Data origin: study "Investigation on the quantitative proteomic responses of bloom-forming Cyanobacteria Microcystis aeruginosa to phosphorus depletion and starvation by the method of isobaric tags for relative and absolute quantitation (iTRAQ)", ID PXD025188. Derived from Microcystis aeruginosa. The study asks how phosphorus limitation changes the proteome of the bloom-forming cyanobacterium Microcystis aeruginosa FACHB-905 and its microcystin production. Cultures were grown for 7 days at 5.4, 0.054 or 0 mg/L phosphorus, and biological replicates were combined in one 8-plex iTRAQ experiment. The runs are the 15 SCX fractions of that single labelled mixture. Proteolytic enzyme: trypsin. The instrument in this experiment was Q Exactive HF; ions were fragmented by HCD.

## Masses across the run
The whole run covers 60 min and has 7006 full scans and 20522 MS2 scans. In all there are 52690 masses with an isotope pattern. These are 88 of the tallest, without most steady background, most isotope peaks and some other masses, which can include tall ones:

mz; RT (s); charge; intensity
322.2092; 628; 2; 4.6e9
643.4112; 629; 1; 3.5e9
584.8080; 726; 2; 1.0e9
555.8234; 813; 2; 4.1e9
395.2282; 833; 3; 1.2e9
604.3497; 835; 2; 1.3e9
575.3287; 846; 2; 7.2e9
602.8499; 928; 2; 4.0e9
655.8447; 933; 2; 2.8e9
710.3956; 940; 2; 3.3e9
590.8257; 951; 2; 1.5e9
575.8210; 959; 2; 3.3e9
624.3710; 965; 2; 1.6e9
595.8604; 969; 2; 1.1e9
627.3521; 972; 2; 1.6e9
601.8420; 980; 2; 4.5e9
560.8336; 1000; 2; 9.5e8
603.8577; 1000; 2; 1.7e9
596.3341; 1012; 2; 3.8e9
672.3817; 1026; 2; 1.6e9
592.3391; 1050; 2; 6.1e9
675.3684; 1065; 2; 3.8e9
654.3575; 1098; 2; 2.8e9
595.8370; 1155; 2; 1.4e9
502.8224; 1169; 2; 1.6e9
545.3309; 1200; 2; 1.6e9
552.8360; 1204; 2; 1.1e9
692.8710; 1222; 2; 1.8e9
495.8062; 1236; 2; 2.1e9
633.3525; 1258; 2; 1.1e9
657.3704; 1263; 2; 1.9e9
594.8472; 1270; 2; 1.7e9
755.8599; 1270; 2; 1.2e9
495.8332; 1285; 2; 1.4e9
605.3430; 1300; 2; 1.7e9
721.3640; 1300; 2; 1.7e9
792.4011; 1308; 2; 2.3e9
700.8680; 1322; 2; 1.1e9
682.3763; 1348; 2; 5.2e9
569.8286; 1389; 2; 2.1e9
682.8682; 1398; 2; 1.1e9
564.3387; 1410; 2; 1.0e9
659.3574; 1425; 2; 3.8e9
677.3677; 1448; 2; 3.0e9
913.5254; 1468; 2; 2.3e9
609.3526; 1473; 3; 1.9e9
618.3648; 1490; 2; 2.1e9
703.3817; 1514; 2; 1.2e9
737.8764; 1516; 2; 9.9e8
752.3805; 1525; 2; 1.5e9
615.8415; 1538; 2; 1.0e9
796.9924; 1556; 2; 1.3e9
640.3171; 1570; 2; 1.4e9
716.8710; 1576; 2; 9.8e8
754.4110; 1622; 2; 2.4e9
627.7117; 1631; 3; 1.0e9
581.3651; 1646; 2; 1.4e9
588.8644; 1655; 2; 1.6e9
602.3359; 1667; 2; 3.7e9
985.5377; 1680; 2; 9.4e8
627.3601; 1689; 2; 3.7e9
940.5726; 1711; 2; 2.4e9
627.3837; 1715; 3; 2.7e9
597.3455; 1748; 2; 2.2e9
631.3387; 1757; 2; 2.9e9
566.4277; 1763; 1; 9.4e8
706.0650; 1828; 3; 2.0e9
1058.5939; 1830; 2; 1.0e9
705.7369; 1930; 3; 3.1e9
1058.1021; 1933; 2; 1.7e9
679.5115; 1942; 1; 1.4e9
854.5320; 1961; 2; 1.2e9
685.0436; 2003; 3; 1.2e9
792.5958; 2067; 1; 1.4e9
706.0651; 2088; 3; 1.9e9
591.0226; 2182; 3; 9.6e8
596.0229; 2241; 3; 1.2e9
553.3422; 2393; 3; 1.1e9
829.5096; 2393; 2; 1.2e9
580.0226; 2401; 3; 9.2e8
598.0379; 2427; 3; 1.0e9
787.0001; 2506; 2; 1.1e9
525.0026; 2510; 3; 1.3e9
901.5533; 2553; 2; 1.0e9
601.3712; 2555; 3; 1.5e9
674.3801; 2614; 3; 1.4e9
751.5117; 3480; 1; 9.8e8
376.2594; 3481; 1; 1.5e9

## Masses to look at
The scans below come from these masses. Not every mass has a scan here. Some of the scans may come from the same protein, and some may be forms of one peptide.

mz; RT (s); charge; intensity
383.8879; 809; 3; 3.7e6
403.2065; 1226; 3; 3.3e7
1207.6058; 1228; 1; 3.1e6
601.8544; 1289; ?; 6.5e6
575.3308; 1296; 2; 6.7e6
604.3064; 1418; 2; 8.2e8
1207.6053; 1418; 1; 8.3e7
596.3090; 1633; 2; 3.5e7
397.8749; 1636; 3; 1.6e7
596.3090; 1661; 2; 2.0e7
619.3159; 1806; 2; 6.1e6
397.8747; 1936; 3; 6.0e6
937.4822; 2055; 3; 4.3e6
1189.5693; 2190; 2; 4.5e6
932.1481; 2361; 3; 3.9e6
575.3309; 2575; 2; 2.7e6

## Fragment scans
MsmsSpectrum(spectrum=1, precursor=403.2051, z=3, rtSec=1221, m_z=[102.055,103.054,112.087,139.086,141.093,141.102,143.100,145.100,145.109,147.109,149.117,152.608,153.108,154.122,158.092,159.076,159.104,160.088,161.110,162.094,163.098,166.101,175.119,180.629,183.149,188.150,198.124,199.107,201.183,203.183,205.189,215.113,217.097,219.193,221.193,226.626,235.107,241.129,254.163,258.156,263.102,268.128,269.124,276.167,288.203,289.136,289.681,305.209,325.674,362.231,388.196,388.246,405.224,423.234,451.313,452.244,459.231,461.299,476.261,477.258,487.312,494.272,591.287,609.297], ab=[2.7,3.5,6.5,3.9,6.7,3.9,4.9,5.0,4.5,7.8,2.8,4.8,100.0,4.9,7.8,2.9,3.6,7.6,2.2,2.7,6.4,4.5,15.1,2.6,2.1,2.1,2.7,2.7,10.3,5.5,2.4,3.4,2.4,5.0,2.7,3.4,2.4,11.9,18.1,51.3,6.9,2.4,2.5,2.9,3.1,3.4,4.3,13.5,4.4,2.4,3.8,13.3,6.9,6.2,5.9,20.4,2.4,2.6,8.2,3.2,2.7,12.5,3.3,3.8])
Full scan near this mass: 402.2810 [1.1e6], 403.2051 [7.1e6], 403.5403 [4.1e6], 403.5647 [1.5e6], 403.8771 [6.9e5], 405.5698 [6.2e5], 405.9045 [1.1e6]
Peak assignments:
175.119: y1 +R
276.167: y2 +T
423.234: y3 +F
494.272: y4 +A
609.297: y5 +D
452.244: b1 +[+304.2054]-M[+15.9949]
158.092: y1-NH3
258.156: y2-H2O
405.224: y3-H2O
476.261: y4-H2O
591.287: y5-H2O
112.087: imm(R-NH3)
Sequences that fit: {"[+304.2054]-M[+15.9949]FDAFTR": "99%"}
Protein: Phycocyanin beta subunit (cpcB1, B0JHB5)

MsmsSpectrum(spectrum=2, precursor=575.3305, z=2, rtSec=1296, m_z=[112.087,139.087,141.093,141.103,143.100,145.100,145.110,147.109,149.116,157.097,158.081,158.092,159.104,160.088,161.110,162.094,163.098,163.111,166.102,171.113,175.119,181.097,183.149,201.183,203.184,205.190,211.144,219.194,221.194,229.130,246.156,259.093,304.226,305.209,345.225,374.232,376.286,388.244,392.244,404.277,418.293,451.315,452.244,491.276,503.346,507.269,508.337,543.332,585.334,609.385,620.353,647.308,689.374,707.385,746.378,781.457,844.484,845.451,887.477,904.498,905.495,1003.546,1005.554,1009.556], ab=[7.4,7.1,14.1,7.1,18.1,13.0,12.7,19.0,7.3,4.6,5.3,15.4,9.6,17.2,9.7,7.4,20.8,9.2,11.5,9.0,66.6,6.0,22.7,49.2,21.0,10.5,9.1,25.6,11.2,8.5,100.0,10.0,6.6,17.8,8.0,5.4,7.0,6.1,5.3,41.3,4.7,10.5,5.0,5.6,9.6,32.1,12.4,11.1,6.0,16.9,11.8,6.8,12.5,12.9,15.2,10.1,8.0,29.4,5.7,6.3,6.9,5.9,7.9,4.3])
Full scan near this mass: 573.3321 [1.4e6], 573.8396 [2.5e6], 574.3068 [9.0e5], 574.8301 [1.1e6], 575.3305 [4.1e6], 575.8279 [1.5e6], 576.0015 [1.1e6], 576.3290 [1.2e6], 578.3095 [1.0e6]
Peak assignments:
175.119: y1 +R
246.156: y2 +A
647.308: y6
746.378: y7 +V
404.277: b1 +[+304.2054]-V
503.346: b2 +V
904.498: b6
158.092: y1-NH3
229.130: y2-NH3
887.477: b6-NH3
376.286: a1
112.087: imm(R-NH3)
305.209: whole tag
905.495: b6 isotope
Sequences that fit: {"[+304.2054]-VVSQADAR": "98%"}
Protein: Phycocyanin beta subunit (cpcB1, B0JHB5)

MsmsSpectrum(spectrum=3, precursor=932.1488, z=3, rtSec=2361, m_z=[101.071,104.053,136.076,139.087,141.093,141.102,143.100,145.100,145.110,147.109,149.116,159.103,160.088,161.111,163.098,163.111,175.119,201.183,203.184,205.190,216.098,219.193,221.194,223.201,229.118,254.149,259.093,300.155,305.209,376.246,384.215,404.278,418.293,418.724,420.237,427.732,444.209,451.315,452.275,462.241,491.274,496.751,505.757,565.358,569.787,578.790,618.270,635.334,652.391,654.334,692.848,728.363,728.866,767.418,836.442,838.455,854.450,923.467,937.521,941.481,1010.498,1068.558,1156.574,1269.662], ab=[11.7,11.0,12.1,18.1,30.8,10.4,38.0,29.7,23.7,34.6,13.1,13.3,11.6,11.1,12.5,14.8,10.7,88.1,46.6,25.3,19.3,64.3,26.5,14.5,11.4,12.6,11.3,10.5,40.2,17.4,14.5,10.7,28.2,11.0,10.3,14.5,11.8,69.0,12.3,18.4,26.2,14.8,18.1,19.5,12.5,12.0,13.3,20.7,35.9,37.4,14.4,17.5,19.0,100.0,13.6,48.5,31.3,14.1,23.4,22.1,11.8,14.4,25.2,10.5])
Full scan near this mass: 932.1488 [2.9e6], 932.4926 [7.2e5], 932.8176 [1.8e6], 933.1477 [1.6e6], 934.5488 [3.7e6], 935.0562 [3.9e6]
Peak assignments:
451.315: y1 +K[+304.2054]
565.358: y2 +N
652.391: y3 +S
384.215: y4^2 +D
838.455: y5 +A
937.521: y6 +V
1068.558: y7 +M
491.274: b2 +[+304.2054]-GE
654.334: b3 +Y
767.418: b4 +L
854.450: b5 +S
941.481: b6 +S
1156.574: b8 +SQ
1269.662: b9 +L
836.442: b5-H2O
923.467: b6-H2O
1010.498: b7-H2O
300.155: internal LDA
444.209: internal SQLD
101.071: imm(Q)
104.053: imm(M)
136.076: imm(Y)
305.209: whole tag
Sequences that fit: {"[+304.2054]-GEYLSSSQLDALSAMVADSNK[+304.2054]": "99%"}
Protein: Phycocyanin beta subunit (cpcB1, B0JHB5)

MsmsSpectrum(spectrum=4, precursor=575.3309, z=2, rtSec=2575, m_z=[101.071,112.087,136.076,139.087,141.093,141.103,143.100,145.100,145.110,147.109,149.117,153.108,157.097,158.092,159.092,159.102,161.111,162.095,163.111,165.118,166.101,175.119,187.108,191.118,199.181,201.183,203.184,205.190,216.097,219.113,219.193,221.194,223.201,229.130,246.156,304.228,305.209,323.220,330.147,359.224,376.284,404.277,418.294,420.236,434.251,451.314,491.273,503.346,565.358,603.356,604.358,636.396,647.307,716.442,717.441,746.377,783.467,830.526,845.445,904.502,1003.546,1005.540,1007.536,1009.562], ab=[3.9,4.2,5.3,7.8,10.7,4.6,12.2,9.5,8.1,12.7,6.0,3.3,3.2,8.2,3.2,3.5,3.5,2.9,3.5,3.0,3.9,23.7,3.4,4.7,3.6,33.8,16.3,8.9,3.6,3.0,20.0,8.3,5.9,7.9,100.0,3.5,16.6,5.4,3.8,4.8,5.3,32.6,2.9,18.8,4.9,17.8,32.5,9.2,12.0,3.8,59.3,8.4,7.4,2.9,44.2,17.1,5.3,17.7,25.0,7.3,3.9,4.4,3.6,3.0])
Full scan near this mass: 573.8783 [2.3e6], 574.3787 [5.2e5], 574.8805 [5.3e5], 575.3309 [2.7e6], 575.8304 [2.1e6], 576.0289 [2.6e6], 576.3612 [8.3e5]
The same precursor as scan 2, but 21 min later. Recurring here: scan 2's b1, b2, b6, y1, y2, y6 and y7.
Peak assignments:
175.119: y1 +R
246.156: y2 +A
647.307: y6
746.377: y7 +V
404.277: b1 +[+304.2054]-V
503.346: b2 +V
904.502: b6
158.092: y1-NH3
229.130: y2-NH3
376.284: a1
101.071: imm(Q)
112.087: imm(R-NH3)
Sequences that fit: {"[+304.2054]-VVSQADAR": "98%"}
Protein: Phycocyanin beta subunit (cpcB1, B0JHB5)

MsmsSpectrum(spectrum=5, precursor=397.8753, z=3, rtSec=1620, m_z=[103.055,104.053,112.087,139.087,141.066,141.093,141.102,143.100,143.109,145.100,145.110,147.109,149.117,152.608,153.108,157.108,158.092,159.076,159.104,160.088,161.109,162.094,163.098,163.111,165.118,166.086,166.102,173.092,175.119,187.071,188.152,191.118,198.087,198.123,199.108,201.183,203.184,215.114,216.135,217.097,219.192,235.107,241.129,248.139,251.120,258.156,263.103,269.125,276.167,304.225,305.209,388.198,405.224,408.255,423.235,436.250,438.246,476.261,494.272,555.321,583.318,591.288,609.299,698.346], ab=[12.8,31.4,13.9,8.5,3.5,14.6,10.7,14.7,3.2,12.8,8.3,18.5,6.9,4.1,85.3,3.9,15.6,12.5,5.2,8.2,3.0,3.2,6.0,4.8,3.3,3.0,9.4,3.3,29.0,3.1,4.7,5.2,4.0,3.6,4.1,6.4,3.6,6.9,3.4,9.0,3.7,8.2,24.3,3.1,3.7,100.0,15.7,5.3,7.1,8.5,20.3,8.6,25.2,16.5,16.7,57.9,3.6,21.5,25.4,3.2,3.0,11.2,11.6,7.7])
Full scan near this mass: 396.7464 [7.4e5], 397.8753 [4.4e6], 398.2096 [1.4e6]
Against scan 1, the neutral mass is about 15.99 Da lighter. Shared peaks include scan 1's y1, y2, y3, y4 and y5. Moved by the same mass: that scan's b1 to 436.250.
Peak assignments:
175.119: y1 +R
276.167: y2 +T
423.235: y3 +F
494.272: y4 +A
609.299: y5 +D
436.250: b1 +[+304.2054]-M
583.318: b2 +F
698.346: b3 +D
157.108: y1-H2O
158.092: y1-NH3
258.156: y2-H2O
405.224: y3-H2O
476.261: y4-H2O
591.288: y5-H2O
408.255: a1
555.321: a2
159.076: internal DA-CO
187.071: internal DA
235.107: internal FD-CO
263.103: internal FD
104.053: imm(M)
112.087: imm(R-NH3)
Sequences that fit: {"[+304.2054]-MFDAFTR": "99%"}
Protein: Phycocyanin beta subunit (cpcB1, B0JHB5)

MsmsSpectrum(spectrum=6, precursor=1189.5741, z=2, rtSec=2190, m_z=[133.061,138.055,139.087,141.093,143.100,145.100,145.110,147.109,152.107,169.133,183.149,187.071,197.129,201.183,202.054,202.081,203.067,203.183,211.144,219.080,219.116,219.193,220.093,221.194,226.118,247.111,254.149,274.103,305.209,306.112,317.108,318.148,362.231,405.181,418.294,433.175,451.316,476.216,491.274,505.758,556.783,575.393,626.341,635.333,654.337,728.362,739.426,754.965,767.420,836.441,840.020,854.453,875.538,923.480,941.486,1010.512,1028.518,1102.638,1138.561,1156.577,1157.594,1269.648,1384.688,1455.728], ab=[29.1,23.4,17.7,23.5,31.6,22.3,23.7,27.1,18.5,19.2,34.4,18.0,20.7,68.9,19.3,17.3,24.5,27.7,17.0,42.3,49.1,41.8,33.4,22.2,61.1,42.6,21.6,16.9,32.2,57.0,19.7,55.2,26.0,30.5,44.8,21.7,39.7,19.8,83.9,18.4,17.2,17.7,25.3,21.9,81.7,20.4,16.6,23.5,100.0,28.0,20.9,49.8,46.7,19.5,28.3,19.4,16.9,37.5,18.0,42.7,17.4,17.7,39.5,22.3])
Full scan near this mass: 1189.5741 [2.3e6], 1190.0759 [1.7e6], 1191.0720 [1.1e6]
Against scan 3, this peptide measures about 416.29 Da lighter. Recurring here: scan 3's b2, b3, b4, b5, b6, b8 and b9.
Peak assignments:
133.061: y1 +N
220.093: y2 +S
362.231: b1 +[+304.2054]-G
491.274: b2 +E
654.337: b3 +Y
767.420: b4 +L
854.453: b5 +S
941.486: b6 +S
1028.518: b7 +S
1156.577: b8 +Q
1269.648: b9 +L
1384.688: b10 +D
1455.728: b11 +A
202.081: y2-H2O
203.067: y2-NH3
317.108: y3-H2O
836.441: b5-H2O
923.480: b6-H2O
1010.512: b7-H2O
1138.561: b8-H2O
626.341: a3
739.426: a4
274.103: internal ADS
306.112: internal SAM[+15.9949]
318.148: internal AM[+15.9949]V
405.181: internal SAM[+15.9949]V
433.175: internal M[+15.9949]VAD
305.209: whole tag
Sequences that fit: {"[+304.2054]-GEYLSSSQLDALSAM[+15.9949]VADSN": "99%"}
Protein: Phycocyanin beta subunit (cpcB1, B0JHB5)

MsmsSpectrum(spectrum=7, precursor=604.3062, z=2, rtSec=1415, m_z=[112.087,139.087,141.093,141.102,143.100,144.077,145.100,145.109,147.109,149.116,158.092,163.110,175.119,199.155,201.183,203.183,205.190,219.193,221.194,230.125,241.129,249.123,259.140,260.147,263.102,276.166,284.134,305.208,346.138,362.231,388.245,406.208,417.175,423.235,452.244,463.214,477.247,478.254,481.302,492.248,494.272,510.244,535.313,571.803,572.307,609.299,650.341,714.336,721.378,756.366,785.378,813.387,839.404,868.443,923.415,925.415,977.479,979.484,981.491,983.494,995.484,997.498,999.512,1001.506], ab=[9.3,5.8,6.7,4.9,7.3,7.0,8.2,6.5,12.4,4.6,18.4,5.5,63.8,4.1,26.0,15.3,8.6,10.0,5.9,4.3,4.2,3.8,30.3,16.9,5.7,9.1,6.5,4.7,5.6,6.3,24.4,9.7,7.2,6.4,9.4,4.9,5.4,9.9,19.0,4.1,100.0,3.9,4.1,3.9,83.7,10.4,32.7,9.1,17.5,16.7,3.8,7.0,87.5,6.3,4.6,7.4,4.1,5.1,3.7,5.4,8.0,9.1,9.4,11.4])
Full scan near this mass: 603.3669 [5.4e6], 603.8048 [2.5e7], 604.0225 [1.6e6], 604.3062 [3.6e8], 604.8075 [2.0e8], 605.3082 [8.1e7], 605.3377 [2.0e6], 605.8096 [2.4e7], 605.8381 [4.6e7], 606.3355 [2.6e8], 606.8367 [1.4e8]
The same neutral mass as scan 1, in a different charge state, but 3 min later. The peaks in common include that scan's b1, y1, y2, y3, y4 and y5.
Peak assignments:
175.119: y1 +R
276.166: y2 +T
423.235: y3 +F
494.272: y4 +A
609.299: y5 +D
756.366: y6 +F
452.244: b1 +[+304.2054]-M[+15.9949]
714.336: b3 +FD
785.378: b4 +A
158.092: y1-NH3
259.140: y2-NH3
406.208: y3-NH3
477.247: y4-NH3
650.341: b3-CH4SO
721.378: b4-CH4SO
868.443: b5-CH4SO
572.307: prec-CH4SO^2
112.087: imm(R-NH3)
Sequences that fit: {"[+304.2054]-M[+15.9949]FDAFTR": "99%"}
Protein: Phycocyanin beta subunit (cpcB1, B0JHB5)

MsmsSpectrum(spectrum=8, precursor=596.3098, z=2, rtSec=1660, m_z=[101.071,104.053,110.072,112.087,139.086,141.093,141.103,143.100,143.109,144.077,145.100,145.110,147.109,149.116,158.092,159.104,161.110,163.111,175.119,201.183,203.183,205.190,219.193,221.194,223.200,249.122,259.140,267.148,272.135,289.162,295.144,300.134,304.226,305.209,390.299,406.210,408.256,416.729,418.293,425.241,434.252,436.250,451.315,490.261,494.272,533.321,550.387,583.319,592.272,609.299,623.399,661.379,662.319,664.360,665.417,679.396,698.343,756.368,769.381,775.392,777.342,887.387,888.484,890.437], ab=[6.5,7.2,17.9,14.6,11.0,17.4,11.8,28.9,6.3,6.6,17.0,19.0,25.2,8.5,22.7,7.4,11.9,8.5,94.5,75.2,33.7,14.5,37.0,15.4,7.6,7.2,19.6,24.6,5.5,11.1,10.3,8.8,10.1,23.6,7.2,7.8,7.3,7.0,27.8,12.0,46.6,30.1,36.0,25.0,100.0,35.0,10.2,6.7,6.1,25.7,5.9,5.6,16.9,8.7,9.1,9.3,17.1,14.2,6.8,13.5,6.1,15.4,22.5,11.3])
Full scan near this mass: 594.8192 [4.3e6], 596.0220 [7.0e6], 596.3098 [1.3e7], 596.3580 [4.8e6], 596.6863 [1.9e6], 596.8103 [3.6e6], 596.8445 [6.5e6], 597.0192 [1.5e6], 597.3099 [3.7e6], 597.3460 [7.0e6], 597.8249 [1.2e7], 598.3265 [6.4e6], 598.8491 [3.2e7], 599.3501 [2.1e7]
Same neutral mass as scan 5, at another charge. The peaks in common include that scan's b1, b2, b3, y1, y4 and y5.
Peak assignments:
175.119: y1 +R
494.272: y4 +AFT
609.299: y5 +D
756.368: y6 +F
436.250: b1 +[+304.2054]-M
583.319: b2 +F
698.343: b3 +D
769.381: b4 +A
158.092: y1-NH3
259.140: y2-NH3
406.210: y3-NH3
592.272: y5-NH3
408.256: a1
104.053: imm(M)
112.087: imm(R-NH3)
Sequences that fit: {"[+304.2054]-MFDAFTR": "99%"}
Protein: Phycocyanin beta subunit (cpcB1, B0JHB5)

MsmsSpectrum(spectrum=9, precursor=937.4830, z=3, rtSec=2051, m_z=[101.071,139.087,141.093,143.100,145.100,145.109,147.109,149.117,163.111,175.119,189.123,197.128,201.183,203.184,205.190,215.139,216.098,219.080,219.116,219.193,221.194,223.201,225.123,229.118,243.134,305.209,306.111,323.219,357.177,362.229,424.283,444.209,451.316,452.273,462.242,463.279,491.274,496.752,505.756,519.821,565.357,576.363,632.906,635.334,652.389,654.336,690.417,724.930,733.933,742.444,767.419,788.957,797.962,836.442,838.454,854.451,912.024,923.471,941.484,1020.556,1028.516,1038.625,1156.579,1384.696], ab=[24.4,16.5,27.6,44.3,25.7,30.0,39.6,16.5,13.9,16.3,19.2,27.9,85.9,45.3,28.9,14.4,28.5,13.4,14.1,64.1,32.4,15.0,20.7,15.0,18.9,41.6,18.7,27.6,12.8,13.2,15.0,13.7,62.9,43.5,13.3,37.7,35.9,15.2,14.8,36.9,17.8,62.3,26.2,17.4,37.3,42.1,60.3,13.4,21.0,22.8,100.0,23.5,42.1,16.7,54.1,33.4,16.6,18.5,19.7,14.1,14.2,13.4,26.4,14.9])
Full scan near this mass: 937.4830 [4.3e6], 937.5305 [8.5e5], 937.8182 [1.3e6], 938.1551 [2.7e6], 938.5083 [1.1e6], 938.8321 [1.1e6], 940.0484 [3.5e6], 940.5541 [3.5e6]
Against scan 3, the neutral mass is about 16.00 Da heavier. The peaks in common include that scan's b4, b5, b6, b8, y1, y2, y3 and y5.
Peak assignments:
451.316: y1 +K[+304.2054]
565.357: y2 +N
652.389: y3 +S
838.454: y5 +AD
362.229: b1 +[+304.2054]-G
491.274: b2 +E
654.336: b3 +Y
767.419: b4 +L
854.451: b5 +S
941.484: b6 +S
1028.516: b7 +S
1156.579: b8 +Q
1020.556: y7-CH4SO
836.442: b5-H2O
923.471: b6-H2O
463.279: a2
306.111: internal SAM[+15.9949]
357.177: internal QLD
444.209: internal SQLD
101.071: imm(Q)
305.209: whole tag
Sequences that fit: {"[+304.2054]-GEYLSSSQLDALSAM[+15.9949]VADSNK[+304.2054]": "99%"}
Protein: Phycocyanin beta subunit (cpcB1, B0JHB5)

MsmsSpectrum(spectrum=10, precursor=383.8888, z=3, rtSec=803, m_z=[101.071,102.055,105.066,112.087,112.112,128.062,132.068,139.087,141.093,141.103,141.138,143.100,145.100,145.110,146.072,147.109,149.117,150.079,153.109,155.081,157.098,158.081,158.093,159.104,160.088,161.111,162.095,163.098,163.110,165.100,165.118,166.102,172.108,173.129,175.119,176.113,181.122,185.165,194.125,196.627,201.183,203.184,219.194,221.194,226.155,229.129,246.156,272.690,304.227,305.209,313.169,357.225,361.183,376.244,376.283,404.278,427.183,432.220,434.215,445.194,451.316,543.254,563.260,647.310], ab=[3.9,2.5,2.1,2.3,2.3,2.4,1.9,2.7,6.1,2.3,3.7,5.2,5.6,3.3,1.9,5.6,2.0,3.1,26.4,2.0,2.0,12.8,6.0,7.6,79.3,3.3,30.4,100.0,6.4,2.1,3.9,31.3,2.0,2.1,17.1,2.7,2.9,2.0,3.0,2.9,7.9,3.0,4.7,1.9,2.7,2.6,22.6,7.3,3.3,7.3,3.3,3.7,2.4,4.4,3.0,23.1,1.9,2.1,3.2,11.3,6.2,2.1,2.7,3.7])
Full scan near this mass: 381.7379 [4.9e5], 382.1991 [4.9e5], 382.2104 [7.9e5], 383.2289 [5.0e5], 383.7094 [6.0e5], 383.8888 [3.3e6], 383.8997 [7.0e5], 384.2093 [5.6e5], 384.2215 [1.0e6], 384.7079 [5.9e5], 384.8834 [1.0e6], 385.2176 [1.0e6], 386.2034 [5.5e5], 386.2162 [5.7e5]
Same neutral mass as scan 2, at another charge, but 8 min earlier. Recurring here: that scan's b1, y1, y2 and y6.
Peak assignments:
175.119: y1 +R
246.156: y2 +A
361.183: y3 +D
432.220: y4 +A
647.310: y6 +SQ
404.278: b1 +[+304.2054]-V
158.093: y1-NH3
229.129: y2-NH3
543.254: y5-NH3
376.283: a1
101.071: imm(Q)
112.087: imm(R-NH3)
Sequences that fit: {"[+304.2054]-VVSQADAR": "99%"}
Protein: Phycocyanin beta subunit (cpcB1, B0JHB5)

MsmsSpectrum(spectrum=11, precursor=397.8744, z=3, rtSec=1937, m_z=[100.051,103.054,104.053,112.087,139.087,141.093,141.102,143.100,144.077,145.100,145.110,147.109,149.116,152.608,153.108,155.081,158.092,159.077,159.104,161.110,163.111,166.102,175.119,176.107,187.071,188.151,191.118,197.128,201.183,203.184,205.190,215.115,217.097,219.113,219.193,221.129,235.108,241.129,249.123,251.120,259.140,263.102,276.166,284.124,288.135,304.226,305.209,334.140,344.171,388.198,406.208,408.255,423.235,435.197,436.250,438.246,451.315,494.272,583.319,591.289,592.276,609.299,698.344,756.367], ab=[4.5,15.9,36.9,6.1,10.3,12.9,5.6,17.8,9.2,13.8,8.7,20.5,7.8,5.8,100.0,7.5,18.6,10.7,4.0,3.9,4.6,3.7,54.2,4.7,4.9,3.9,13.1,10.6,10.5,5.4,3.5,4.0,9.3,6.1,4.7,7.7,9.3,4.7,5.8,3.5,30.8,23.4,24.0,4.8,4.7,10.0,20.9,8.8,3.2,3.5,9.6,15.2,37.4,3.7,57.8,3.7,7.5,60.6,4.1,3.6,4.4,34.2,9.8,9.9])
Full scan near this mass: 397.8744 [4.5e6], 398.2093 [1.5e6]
Same precursor as scan 5, but 5 min later. Recurring here: scan 5's b1, b2, b3, y1, y2, y3, y4 and y5.
Peak assignments:
175.119: y1 +R
276.166: y2 +T
423.235: y3 +F
494.272: y4 +A
609.299: y5 +D
756.367: y6 +F
436.250: b1 +[+304.2054]-M
583.319: b2 +F
698.344: b3 +D
158.092: y1-NH3
259.140: y2-NH3
406.208: y3-NH3
591.289: y5-H2O
592.276: y5-NH3
408.255: a1
159.077: internal DA-CO
187.071: internal DA
191.118: internal AF-CO
219.113: internal AF
221.129: internal FT-CO
235.108: internal FD-CO
249.123: internal FT
263.102: internal FD
334.140: internal FDA
104.053: imm(M)
112.087: imm(R-NH3)
Sequences that fit: {"[+304.2054]-MFDAFTR": "99%"}
Protein: Phycocyanin beta subunit (cpcB1, B0JHB5)

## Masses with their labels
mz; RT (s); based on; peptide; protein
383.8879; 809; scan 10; [+304.2054]-VVSQADAR; cpcB1
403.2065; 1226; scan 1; [+304.2054]-M[+15.9949]FDAFTR; cpcB1
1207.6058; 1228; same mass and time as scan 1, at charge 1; [+304.2054]-M[+15.9949]FDAFTR; cpcB1
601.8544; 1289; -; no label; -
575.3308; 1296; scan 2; [+304.2054]-VVSQADAR; cpcB1
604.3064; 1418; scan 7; [+304.2054]-M[+15.9949]FDAFTR; cpcB1
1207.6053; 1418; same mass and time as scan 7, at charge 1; [+304.2054]-M[+15.9949]FDAFTR; cpcB1
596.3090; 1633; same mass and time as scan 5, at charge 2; [+304.2054]-MFDAFTR; cpcB1
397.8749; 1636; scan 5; [+304.2054]-MFDAFTR; cpcB1
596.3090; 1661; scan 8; [+304.2054]-MFDAFTR; cpcB1
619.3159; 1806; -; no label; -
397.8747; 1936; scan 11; [+304.2054]-MFDAFTR; cpcB1
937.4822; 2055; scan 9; [+304.2054]-GEYLSSSQLDALSAM[+15.9949]VADSNK[+304.2054]; cpcB1
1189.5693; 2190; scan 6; [+304.2054]-GEYLSSSQLDALSAM[+15.9949]VADSN; cpcB1
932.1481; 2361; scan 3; [+304.2054]-GEYLSSSQLDALSAMVADSNK[+304.2054]; cpcB1
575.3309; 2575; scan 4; [+304.2054]-VVSQADAR; cpcB1

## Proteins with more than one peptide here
- Scans 1, 2, 3, 4, 5, 6, 7, 8, 9, 10 and 11: 4 peptides of Phycocyanin beta subunit (cpcB1, B0JHB5). These scans cover residues 1-36 of its 172 residues.